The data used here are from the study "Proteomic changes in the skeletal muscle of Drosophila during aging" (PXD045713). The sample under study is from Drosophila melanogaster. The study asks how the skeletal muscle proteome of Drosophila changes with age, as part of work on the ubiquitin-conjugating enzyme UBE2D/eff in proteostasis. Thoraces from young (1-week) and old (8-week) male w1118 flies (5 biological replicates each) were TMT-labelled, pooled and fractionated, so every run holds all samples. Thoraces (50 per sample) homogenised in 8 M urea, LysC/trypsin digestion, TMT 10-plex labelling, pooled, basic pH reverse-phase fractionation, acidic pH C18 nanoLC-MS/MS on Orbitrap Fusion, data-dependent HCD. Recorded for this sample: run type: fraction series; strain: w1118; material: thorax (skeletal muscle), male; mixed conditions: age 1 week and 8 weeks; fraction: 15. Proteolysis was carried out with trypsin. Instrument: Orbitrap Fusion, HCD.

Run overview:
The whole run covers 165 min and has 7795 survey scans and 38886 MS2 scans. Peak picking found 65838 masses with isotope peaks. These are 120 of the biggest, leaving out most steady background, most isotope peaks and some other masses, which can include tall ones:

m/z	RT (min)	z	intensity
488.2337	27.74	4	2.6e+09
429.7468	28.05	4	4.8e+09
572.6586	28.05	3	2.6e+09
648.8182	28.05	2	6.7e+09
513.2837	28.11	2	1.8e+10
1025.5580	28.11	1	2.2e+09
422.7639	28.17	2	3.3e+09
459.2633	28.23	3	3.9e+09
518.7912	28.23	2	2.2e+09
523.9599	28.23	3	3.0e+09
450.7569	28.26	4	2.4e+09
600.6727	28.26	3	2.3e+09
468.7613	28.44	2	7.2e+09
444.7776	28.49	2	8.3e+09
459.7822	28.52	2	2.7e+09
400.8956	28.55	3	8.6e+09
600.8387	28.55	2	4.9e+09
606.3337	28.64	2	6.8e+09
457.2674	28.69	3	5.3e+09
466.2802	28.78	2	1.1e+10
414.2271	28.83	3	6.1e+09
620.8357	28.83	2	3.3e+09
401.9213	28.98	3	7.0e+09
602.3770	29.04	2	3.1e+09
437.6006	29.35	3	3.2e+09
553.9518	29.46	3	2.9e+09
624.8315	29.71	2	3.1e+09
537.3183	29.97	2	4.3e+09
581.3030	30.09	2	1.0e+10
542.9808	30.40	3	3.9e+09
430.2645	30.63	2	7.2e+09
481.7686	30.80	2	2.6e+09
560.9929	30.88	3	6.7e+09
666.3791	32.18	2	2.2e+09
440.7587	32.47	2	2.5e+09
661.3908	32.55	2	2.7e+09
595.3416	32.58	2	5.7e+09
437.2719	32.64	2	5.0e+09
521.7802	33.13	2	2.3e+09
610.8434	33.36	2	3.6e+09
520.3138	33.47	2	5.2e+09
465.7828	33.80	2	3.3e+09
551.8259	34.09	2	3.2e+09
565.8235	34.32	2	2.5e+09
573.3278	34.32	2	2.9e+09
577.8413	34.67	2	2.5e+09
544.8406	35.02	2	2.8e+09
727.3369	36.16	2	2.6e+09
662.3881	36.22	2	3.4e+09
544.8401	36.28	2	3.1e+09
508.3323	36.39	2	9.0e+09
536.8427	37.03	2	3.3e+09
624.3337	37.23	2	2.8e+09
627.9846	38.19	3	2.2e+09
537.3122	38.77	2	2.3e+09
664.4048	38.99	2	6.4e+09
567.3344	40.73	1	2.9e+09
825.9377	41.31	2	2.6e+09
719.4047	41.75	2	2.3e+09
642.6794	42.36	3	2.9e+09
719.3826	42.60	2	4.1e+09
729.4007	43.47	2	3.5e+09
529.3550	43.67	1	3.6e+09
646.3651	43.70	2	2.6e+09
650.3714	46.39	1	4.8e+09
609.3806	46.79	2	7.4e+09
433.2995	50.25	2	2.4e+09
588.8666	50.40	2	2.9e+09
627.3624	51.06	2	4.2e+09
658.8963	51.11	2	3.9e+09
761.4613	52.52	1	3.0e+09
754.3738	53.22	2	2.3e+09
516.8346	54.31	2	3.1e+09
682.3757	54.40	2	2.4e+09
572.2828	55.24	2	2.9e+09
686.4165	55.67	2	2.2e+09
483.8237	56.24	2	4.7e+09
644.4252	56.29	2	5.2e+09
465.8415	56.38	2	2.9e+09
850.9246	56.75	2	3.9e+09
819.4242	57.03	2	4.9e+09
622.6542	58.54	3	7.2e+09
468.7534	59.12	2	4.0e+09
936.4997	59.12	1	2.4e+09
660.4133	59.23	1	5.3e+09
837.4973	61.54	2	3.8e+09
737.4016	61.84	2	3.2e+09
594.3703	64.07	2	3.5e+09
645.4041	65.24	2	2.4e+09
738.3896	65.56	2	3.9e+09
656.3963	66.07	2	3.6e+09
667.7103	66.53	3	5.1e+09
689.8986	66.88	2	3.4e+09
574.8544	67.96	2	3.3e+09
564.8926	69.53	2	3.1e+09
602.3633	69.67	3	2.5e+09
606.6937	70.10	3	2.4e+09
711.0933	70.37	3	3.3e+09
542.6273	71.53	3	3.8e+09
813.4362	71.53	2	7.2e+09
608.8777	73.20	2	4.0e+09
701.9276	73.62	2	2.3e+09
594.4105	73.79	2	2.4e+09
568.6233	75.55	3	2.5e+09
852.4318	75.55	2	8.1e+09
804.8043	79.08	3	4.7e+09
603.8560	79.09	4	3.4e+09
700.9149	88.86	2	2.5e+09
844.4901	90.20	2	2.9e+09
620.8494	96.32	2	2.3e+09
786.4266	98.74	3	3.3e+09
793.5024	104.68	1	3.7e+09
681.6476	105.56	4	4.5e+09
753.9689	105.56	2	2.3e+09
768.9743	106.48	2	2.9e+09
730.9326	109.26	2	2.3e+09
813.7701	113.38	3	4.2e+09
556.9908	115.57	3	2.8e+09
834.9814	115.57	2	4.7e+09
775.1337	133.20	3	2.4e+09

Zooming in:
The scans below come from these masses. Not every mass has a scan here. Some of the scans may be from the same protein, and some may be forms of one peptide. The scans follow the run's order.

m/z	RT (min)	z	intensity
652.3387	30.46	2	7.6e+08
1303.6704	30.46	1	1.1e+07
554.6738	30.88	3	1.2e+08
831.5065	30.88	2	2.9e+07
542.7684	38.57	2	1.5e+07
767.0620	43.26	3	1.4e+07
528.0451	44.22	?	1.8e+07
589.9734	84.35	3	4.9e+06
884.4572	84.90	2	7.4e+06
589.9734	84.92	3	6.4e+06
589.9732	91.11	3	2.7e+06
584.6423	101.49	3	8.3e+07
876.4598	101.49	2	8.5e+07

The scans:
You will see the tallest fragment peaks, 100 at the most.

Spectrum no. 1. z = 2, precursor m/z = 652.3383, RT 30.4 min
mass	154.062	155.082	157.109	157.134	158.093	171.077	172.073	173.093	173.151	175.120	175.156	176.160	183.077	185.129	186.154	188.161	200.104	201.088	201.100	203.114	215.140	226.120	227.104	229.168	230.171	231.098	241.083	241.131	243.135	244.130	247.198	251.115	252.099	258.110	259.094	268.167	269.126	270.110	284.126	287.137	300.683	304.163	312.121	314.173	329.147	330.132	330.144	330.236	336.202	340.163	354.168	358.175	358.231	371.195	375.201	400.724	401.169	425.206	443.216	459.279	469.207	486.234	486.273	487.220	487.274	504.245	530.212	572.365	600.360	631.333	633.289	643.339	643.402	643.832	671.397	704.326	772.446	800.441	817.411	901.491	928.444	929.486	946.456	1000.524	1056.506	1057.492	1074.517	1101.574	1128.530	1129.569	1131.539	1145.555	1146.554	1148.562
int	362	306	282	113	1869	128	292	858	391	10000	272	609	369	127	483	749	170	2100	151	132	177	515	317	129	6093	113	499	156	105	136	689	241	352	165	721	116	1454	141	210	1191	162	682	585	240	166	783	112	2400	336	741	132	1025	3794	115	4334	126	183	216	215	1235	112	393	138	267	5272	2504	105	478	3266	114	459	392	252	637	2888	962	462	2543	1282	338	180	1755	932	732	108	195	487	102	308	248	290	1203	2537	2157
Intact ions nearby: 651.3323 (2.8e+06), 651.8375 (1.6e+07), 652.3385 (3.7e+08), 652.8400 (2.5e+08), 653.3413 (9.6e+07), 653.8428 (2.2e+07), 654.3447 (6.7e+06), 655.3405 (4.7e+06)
Proposed sequence: [TMT6plex]-QELAEEAER, confident
Peak identities: 157.109 (y1-H2O+), 157.134 (internal LA-CO), 158.093 (y1-NH3+), 173.093 (internal AE-CO), 175.120 (y1+), 183.077 (internal AE-H2O), 185.129 (internal LA), 201.088 (internal AE), 215.140 (internal EL-CO), 230.171 (whole tag), 231.098 (internal EE-CO), 241.083 (internal EE-H2O), 243.135 (internal EL), 259.094 (internal EE), 287.137 (y2-NH3+), 304.163 (y2+), 312.121 (internal AEE-H2O), 314.173 (internal ELA), 330.132 (internal AEE), 330.236 (a1+), 358.175 (y3-NH3+), 358.231 (b1+), 375.201 (y3+), 401.169 (internal AEEA), 443.216 (internal ELAE), 459.279 (a2+), 486.234 (y4-H2O+), 487.220 (y4-NH3+), 487.274 (b2+), 504.245 (y4+), 572.365 (a3+), 600.360 (b3+), 633.289 (y5+), 643.339 (prec-H2O++), 643.402 (a4+), 643.832 (prec-NH3++), 671.397 (b4+), 704.326 (y6+), 772.446 (a5+), 800.441 (b5+), 817.411 (y7+), 901.491 (a6+), 928.444 (y8-H2O+), 929.486 (b6+), 946.456 (y8+), 1000.524 (b7+), 1101.574 (a8+), 1129.569 (b8+)

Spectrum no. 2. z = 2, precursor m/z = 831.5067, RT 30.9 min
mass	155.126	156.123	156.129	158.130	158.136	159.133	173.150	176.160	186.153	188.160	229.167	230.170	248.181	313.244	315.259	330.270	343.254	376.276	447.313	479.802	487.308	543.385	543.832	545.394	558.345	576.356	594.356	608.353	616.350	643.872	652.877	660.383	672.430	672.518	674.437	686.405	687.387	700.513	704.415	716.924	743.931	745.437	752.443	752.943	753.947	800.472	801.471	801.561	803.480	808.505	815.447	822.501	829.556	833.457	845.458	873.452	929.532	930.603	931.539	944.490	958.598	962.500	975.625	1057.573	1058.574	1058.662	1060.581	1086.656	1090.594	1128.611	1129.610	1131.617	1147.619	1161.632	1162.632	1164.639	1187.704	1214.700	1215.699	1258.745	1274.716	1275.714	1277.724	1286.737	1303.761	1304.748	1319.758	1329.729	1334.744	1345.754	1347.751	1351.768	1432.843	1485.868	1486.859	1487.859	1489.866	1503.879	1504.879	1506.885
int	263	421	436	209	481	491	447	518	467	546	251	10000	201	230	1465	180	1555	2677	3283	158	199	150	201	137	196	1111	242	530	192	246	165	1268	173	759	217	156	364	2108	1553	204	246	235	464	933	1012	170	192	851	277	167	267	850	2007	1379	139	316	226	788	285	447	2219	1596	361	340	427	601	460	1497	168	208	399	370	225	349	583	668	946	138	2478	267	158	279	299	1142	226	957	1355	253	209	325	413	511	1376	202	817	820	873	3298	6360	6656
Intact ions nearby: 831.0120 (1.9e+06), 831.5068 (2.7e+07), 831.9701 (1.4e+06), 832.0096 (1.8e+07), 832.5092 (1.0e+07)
Proposed sequence: [TMT6plex]-IK[TMT6plex]EEQEAK[TMT6plex], confident
Peak identities: 230.170 (whole tag), 315.259 (a1+), 343.254 (b1+), 376.276 (y1+), 447.313 (y2+), 479.802 (b4++), 543.832 (b5++), 558.345 (y3-H2O+), 576.356 (y3+), 608.353 (b6++), 616.350 (internal K[TMT6plex]EE), 643.872 (b7++), 660.383 (y7++), 672.518 (a2+), 686.405 (y4-H2O+), 687.387 (y4-NH3+), 700.513 (b2+), 704.415 (y4+), 801.561 (a3+), 815.447 (y5-H2O+), 822.501 (prec-H2O++), 829.556 (b3+), 833.457 (y5+), 930.603 (a4+), 944.490 (y6-H2O+), 958.598 (b4+), 962.500 (y6+), 1058.662 (a5+), 1086.656 (b5+), 1187.704 (a6+), 1215.699 (b6+), 1258.745 (a7+), 1286.737 (b7+), 1319.758 (y7+)

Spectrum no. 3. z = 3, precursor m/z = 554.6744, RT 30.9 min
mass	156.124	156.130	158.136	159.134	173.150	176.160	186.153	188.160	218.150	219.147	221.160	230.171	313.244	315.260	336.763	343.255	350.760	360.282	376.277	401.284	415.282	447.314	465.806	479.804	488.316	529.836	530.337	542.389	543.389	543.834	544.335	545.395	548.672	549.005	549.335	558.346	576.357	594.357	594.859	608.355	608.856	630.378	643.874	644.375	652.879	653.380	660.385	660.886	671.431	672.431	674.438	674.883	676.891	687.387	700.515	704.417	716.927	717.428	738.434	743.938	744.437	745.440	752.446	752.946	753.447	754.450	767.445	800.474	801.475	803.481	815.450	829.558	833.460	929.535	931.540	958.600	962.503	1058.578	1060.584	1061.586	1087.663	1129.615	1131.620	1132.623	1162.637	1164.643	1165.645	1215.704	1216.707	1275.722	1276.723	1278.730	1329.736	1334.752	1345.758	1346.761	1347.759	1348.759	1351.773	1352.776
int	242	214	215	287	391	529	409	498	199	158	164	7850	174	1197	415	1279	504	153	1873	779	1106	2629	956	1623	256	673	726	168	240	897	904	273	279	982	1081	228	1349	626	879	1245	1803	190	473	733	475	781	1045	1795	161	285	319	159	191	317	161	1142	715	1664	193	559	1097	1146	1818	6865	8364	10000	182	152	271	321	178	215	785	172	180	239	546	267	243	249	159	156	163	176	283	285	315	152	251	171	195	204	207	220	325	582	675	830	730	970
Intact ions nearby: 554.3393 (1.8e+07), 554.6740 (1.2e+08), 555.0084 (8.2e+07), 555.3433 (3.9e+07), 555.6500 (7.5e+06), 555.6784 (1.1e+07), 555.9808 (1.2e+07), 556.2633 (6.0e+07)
Same neutral mass as scan 2, in a different charge state and at about the same time. Shared peaks include scan 2's b7++, y1+, y2+, y3+, y4+, y5+, y6+ and y7++.
Proposed sequence: [TMT6plex]-IK[TMT6plex]EEQEAK[TMT6plex], confident
Peak identities: 230.171 (whole tag), 315.260 (a1+), 343.255 (b1+), 350.760 (b2++), 376.277 (y1+), 415.282 (b3++), 447.314 (y2+), 479.804 (b4++), 543.834 (b5++), 544.335 (b5++ M+1), 548.672 (prec-H2O+++), 549.005 (prec-NH3+++), 549.335 (prec-NH3+++ M+1), 558.346 (y3-H2O+), 576.357 (y3+), 608.355 (b6++), 608.856 (b6++ M+1), 643.874 (b7++), 644.375 (b7++ M+1), 660.385 (y7++), 687.387 (y4-NH3+), 700.515 (b2+), 704.417 (y4+), 815.450 (y5-H2O+), 829.558 (b3+), 833.460 (y5+), 958.600 (b4+), 962.503 (y6+), 1215.704 (b6+)

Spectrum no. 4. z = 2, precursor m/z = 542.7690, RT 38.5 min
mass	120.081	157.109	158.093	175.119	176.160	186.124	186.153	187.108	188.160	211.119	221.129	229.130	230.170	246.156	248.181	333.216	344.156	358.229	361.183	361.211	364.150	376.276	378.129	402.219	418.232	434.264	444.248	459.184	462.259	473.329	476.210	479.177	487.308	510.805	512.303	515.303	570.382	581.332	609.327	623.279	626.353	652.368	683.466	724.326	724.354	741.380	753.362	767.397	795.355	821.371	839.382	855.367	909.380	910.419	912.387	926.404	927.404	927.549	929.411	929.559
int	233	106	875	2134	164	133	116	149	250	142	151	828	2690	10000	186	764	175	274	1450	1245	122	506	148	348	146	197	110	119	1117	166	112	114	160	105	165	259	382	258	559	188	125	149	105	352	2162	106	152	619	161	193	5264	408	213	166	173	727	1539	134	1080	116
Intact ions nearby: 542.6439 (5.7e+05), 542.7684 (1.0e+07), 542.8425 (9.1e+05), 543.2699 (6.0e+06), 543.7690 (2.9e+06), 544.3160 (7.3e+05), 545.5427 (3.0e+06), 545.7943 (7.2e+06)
Proposed sequence: [TMT6plex]-MTFDDAR, confident
Peak identities: 120.081 (imm(F)), 157.109 (y1-H2O+), 158.093 (y1-NH3+), 175.119 (y1+), 229.130 (y2-NH3+), 230.170 (whole tag), 246.156 (y2+), 333.216 (a1+), 344.156 (y3-NH3+), 361.183 (y3+), 361.211 (b1+), 364.150 (internal TFD), 378.129 (internal FDD), 434.264 (a2+), 444.248 (b2-H2O+), 459.184 (y4-NH3+), 462.259 (b2+), 476.210 (y4+), 479.177 (internal TFDD), 581.332 (a3+), 609.327 (b3+), 623.279 (y5+), 724.326 (y6+), 724.354 (b4+), 821.371 (b5-H2O+), 839.382 (b5+), 910.419 (b6+)

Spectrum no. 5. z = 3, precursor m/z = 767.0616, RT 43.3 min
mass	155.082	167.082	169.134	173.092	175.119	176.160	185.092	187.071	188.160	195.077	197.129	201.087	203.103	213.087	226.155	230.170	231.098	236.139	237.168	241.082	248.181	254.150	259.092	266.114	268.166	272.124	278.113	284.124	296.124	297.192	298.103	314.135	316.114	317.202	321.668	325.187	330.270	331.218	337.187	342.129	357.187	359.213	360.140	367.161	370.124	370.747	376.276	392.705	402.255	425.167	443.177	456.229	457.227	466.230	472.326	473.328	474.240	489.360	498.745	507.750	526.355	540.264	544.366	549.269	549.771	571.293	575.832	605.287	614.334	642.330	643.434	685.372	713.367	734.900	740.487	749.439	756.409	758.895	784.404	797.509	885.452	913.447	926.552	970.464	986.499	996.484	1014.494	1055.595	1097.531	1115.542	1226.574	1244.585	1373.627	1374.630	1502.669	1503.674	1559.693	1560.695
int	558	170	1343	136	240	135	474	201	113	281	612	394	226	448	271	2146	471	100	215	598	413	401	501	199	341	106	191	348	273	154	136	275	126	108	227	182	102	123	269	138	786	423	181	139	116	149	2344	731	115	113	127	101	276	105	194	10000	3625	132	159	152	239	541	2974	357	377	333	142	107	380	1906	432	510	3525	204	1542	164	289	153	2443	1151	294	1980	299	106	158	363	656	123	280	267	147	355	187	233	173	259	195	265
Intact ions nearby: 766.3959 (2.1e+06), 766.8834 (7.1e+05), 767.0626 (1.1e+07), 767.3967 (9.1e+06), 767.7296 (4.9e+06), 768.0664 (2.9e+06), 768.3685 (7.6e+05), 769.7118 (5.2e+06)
Proposed sequence: [TMT6plex]-EDPAAAETTEEEGPVAPK[TMT6plex], confident
Peak identities: 155.082 (internal GP), 169.134 (internal PV-CO), 173.092 (internal AE-CO), 185.092 (internal DP-CO), 187.071 (internal EG), 197.129 (internal PV), 201.087 (internal AE), 203.103 (internal TT), 213.087 (internal DP), 230.170 (whole tag), 231.098 (internal ET), 237.168 (y2++), 241.082 (internal EE-H2O), 254.150 (internal GPV), 259.092 (internal EE), 268.166 (internal PVA), 272.124 (internal AAE), 284.124 (internal DPA), 298.103 (internal EEG-H2O), 316.114 (internal EEG), 325.187 (internal GPVA), 331.218 (a1+), 342.129 (internal TEE-H2O), 359.213 (b1+), 360.140 (internal TEE), 370.747 (y5++), 376.276 (y1+), 456.229 (b2-H2O+), 473.328 (y2+), 474.240 (b2+), 526.355 (y3-H2O+), 544.366 (y3+), 571.293 (b3+), 614.334 (a4+), 642.330 (b4+), 643.434 (y4+), 685.372 (a5+), 713.367 (b5+), 740.487 (y5+), 756.409 (a6+), 784.404 (b6+), 797.509 (y6+), 885.452 (a7+), 913.447 (b7+), 926.552 (y7+), 986.499 (a8+), 996.484 (b8-H2O+), 1014.494 (b8+), 1055.595 (y8+), 1097.531 (b9-H2O+), 1115.542 (b9+), 1226.574 (b10-H2O+), 1244.585 (b10+), 1373.627 (b11+), 1374.630 (b11+ M+1), 1502.669 (b12+), 1503.674 (b12+ M+1), 1559.693 (b13+), 1560.695 (b13+ M+1)

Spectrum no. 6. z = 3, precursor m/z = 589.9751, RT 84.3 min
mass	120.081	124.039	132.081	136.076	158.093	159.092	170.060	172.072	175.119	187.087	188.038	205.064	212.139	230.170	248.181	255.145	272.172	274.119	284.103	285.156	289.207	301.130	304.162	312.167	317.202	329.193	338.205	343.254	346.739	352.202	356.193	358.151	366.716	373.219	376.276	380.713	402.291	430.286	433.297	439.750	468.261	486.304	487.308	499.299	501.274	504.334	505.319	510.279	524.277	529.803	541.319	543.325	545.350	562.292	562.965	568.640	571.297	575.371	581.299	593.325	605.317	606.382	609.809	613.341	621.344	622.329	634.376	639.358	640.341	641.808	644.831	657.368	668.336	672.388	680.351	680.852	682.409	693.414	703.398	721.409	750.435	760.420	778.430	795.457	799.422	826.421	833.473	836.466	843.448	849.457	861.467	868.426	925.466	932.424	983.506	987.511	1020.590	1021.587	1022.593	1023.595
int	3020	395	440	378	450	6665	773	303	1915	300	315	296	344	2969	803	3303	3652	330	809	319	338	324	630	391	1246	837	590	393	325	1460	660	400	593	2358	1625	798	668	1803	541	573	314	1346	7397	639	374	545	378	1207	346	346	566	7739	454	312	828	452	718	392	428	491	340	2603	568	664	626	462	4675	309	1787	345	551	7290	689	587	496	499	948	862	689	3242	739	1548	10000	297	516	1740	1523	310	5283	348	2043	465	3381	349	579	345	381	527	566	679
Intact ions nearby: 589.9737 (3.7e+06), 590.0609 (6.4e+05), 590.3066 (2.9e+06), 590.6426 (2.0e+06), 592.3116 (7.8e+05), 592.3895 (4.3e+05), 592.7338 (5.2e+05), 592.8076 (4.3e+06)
Proposed sequence: [TMT6plex]-SLGFSGM[Oxidation]WNGLTPR, confident
Peak identities: 120.081 (imm(F)), 158.093 (y1-NH3+), 159.092 (imm(W)), 172.072 (internal NG), 175.119 (y1+), 205.064 (internal GM[Oxidation]), 230.170 (whole tag), 255.145 (y2-NH3+), 272.172 (y2+), 285.156 (internal NGL), 289.207 (a1+), 301.130 (internal WN), 317.202 (b1+), 356.193 (y3-NH3+), 358.151 (internal WNG), 373.219 (y3+), 402.291 (a2+), 430.286 (b2+), 486.304 (y4+), 487.308 (b3+), 543.325 (y5+), 568.640 (prec-CH4SO+++), 606.382 (a4+), 634.376 (b4+), 639.358 (y6-H2O+), 640.341 (y6-NH3+), 657.368 (y6+), 693.414 (a5+), 703.398 (b5-H2O+), 721.409 (b5+), 750.435 (a6+), 760.420 (b6-H2O+), 778.430 (b6+), 826.421 (y7-NH3+), 843.448 (y7+), 861.467 (b7-CH4SO+), 925.466 (b7+), 983.506 (y9-CH4SO+)

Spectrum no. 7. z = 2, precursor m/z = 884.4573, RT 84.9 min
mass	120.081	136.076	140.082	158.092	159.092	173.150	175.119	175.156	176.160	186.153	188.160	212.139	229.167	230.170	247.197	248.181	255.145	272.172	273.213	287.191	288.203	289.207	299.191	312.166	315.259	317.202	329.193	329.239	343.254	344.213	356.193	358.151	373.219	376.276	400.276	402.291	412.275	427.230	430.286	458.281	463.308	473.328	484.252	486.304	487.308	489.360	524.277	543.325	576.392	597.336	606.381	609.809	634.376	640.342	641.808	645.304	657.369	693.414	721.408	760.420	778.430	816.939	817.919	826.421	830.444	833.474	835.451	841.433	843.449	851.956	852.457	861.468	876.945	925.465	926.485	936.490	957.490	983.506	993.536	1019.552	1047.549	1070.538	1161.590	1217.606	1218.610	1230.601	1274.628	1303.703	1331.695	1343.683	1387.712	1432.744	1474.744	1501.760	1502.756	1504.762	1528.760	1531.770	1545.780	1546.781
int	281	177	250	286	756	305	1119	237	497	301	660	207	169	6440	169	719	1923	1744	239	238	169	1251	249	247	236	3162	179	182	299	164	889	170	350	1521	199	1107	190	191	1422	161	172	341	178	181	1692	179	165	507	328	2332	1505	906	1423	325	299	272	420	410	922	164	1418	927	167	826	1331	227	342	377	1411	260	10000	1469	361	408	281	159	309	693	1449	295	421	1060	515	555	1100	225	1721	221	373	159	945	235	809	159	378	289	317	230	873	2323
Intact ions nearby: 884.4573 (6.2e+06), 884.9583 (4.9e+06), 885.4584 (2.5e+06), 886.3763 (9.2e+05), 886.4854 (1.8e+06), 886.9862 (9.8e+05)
Same neutral mass as scan 6, in a different charge state. The peaks in common include that scan's b7+, y1+, y2+, y3+, y4+, y5+, y6+ and y7+.
Proposed sequence: [TMT6plex]-SLGFSGM[Oxidation]WNGLTPR, confident
Peak identities: 120.081 (imm(F)), 158.092 (y1-NH3+), 159.092 (imm(W)), 175.119 (y1+), 230.170 (whole tag), 255.145 (y2-NH3+), 272.172 (y2+), 289.207 (a1+), 317.202 (b1+), 356.193 (y3-NH3+), 358.151 (internal WNG), 373.219 (y3+), 402.291 (a2+), 412.275 (b2-H2O+), 430.286 (b2+), 486.304 (y4+), 487.308 (b3+), 543.325 (y5+), 606.381 (a4+), 634.376 (b4+), 640.342 (y6-NH3+), 657.369 (y6+), 693.414 (a5+), 721.408 (b5+), 760.420 (b6-H2O+), 778.430 (b6+), 826.421 (y7-NH3+), 843.449 (y7+), 852.457 (prec-CH4SO++), 861.468 (b7-CH4SO+), 925.465 (b7+), 926.485 (y8-CH4SO+), 983.506 (y9-CH4SO+), 1047.549 (b8-CH4SO+), 1070.538 (y10-CH4SO+), 1161.590 (b9-CH4SO+), 1217.606 (y11-CH4SO+), 1218.610 (b10-CH4SO+), 1274.628 (y12-CH4SO+), 1331.695 (b11-CH4SO+), 1387.712 (y13-CH4SO+), 1432.744 (b12-CH4SO+)

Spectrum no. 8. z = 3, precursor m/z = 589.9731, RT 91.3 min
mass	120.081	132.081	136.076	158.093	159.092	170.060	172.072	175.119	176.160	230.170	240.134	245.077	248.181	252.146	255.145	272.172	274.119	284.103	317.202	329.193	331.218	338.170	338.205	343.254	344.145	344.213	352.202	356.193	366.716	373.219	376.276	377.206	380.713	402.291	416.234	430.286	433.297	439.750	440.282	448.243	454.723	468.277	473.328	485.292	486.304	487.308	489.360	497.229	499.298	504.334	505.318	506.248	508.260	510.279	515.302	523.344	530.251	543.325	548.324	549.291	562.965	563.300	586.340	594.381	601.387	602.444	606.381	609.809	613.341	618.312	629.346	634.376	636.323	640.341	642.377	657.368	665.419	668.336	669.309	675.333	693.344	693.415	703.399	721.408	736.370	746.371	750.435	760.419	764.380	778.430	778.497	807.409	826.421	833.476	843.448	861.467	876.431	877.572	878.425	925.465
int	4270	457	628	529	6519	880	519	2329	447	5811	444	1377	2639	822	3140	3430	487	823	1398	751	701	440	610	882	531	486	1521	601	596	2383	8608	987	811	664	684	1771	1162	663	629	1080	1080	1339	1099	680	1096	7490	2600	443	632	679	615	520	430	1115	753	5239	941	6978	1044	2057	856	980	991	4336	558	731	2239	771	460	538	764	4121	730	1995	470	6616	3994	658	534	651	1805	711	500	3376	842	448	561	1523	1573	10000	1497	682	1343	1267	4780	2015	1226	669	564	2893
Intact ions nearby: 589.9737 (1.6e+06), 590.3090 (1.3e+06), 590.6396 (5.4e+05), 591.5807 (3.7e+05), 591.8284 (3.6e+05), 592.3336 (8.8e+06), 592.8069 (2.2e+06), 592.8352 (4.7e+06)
The same neutral mass as scan 7, at another charge, but 6 min later. Shared peaks include that scan's b7+, y1+, y2+, y3+, y4+, y5+, y6+ and y7+.
Proposed sequence: [TMT6plex]-SLGFSGM[Oxidation]WNGLTPR, confident
Peak identities: 120.081 (imm(F)), 158.093 (y1-NH3+), 159.092 (imm(W)), 172.072 (internal NG), 175.119 (y1+), 230.170 (whole tag), 255.145 (y2-NH3+), 272.172 (y2+), 317.202 (b1+), 356.193 (y3-NH3+), 373.219 (y3+), 402.291 (a2+), 430.286 (b2+), 486.304 (y4+), 487.308 (b3+), 543.325 (y5+), 606.381 (a4+), 634.376 (b4+), 640.341 (y6-NH3+), 657.368 (y6+), 693.415 (a5+), 703.399 (b5-H2O+), 721.408 (b5+), 750.435 (a6+), 760.419 (b6-H2O+), 778.430 (b6+), 826.421 (y7-NH3+), 843.448 (y7+), 861.467 (b7-CH4SO+), 925.465 (b7+)

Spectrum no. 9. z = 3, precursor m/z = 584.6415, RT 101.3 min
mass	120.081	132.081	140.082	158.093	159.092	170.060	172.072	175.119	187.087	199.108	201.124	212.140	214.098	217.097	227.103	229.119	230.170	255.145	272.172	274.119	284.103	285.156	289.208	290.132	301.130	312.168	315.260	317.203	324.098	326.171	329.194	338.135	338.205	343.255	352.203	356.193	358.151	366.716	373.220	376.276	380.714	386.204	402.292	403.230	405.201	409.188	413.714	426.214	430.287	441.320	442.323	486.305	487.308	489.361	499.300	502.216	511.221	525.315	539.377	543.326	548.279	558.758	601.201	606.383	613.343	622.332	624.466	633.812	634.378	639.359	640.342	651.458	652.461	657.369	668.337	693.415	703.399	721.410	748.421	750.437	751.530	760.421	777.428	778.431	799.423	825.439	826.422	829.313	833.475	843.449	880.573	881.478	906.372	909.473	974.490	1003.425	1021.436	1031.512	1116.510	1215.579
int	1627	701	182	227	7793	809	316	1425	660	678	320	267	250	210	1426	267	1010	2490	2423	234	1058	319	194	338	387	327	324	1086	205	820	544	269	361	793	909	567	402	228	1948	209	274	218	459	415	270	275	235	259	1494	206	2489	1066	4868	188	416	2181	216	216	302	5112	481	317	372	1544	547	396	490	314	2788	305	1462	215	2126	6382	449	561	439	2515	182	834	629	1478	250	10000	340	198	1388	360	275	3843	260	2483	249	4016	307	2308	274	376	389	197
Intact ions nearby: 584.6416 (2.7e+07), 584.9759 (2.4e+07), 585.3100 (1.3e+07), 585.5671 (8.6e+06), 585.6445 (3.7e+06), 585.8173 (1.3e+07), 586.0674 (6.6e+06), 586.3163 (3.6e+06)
Against scan 8, the neutral mass is about 15.99 Da lighter. Recurring here: that scan's b6+, y1+, y2+, y3+, y4+, y5+, y6+ and y7+. Moved by the same mass: that scan's b7+ to 909.473.
Proposed sequence: [TMT6plex]-SLGFSGMWNGLTPR, confident
Peak identities: 120.081 (imm(F)), 158.093 (y1-NH3+), 159.092 (imm(W)), 172.072 (internal NG), 175.119 (y1+), 199.108 (internal TP), 230.170 (whole tag), 255.145 (y2-NH3+), 272.172 (y2+), 285.156 (internal NGL), 289.208 (a1+), 301.130 (internal WN), 317.203 (b1+), 356.193 (y3-NH3+), 358.151 (internal WNG), 373.220 (y3+), 386.204 (internal NGLT), 402.292 (a2+), 413.714 (y7-NH3++), 430.287 (b2+), 486.305 (y4+), 487.308 (b3+), 525.315 (y5-H2O+), 543.326 (y5+), 606.383 (a4+), 634.378 (b4+), 639.359 (y6-H2O+), 640.342 (y6-NH3+), 657.369 (y6+), 693.415 (a5+), 703.399 (b5-H2O+), 721.410 (b5+), 750.437 (a6+), 760.421 (b6-H2O+), 778.431 (b6+), 825.439 (y7-H2O+), 826.422 (y7-NH3+), 843.449 (y7+), 881.478 (a7+), 909.473 (b7+), 974.490 (y8+), 1031.512 (y9+)

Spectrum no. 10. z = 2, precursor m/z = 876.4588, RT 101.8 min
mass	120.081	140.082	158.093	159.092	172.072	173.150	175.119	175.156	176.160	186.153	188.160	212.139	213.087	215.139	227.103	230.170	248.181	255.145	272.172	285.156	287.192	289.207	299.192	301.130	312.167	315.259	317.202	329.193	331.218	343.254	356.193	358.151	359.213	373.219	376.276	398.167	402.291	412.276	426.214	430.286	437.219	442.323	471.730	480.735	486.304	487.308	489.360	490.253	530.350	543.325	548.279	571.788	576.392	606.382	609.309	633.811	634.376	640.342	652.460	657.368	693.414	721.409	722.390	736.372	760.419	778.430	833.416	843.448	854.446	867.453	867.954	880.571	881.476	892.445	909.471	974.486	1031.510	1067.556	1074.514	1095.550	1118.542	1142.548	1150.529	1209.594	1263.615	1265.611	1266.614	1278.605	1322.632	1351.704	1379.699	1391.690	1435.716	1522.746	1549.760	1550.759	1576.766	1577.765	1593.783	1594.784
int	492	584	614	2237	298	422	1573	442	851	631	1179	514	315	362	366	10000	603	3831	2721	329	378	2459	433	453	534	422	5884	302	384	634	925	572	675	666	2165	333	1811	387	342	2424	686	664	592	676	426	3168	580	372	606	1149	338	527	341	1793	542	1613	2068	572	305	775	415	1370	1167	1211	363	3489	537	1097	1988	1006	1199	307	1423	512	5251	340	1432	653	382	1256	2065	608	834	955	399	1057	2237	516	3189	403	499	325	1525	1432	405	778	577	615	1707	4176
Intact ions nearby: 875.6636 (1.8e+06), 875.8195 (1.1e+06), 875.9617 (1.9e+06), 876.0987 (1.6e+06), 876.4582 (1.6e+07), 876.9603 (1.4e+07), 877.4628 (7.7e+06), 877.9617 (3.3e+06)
The same neutral mass as scan 9, in a different charge state. The peaks in common include scan 9's y2+, y3+, y4+, y5+, y6+, y7+, y8+ and y9+.
Proposed sequence: [TMT6plex]-SLGFSGMWNGLTPR, confident
Peak identities: 120.081 (imm(F)), 158.093 (y1-NH3+), 159.092 (imm(W)), 172.072 (internal NG), 175.119 (y1+), 215.139 (internal LT), 230.170 (whole tag), 255.145 (y2-NH3+), 272.172 (y2+), 285.156 (internal NGL), 289.207 (a1+), 301.130 (internal WN), 317.202 (b1+), 356.193 (y3-NH3+), 358.151 (internal WNG), 373.219 (y3+), 402.291 (a2+), 412.276 (b2-H2O+), 430.286 (b2+), 486.304 (y4+), 487.308 (b3+), 543.325 (y5+), 606.382 (a4+), 634.376 (b4+), 640.342 (y6-NH3+), 657.368 (y6+), 693.414 (a5+), 721.409 (b5+), 760.419 (b6-H2O+), 778.430 (b6+), 843.448 (y7+), 867.453 (prec-H2O++), 867.954 (prec-NH3++), 881.476 (a7+), 909.471 (b7+), 974.486 (y8+), 1031.510 (y9+), 1067.556 (a8+), 1095.550 (b8+), 1118.542 (y10+), 1209.594 (b9+), 1265.611 (y11+), 1266.614 (b10+), 1322.632 (y12+), 1351.704 (a11+), 1379.699 (b11+), 1435.716 (y13+)

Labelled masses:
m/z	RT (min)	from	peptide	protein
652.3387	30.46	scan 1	[TMT6plex]-QELAEEAER	beta-Spec
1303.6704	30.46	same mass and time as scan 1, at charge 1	[TMT6plex]-QELAEEAER	beta-Spec
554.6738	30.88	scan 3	[TMT6plex]-IK[TMT6plex]EEQEAK[TMT6plex]	beta-Spec
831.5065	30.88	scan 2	[TMT6plex]-IK[TMT6plex]EEQEAK[TMT6plex]	beta-Spec
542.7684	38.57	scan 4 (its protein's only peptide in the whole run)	[TMT6plex]-MTFDDAR	CG6153 (rests on one peptide)
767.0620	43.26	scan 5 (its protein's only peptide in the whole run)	[TMT6plex]-EDPAAAETTEEEGPVAPK[TMT6plex]	MRG15 (rests on one peptide)
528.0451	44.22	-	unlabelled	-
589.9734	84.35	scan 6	[TMT6plex]-SLGFSGM[Oxidation]WNGLTPR	Mpcp2
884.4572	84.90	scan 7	[TMT6plex]-SLGFSGM[Oxidation]WNGLTPR	Mpcp2
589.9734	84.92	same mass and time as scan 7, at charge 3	[TMT6plex]-SLGFSGM[Oxidation]WNGLTPR	Mpcp2
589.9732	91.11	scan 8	[TMT6plex]-SLGFSGM[Oxidation]WNGLTPR	Mpcp2
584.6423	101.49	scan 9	[TMT6plex]-SLGFSGMWNGLTPR	Mpcp2
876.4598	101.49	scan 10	[TMT6plex]-SLGFSGMWNGLTPR	Mpcp2

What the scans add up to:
- Scans 1, 2 and 3: 2 peptides of Spectrin beta chain (beta-Spec, Q00963). These scans cover residues 2092-2100 and 2103-2110 of its 2291 residues.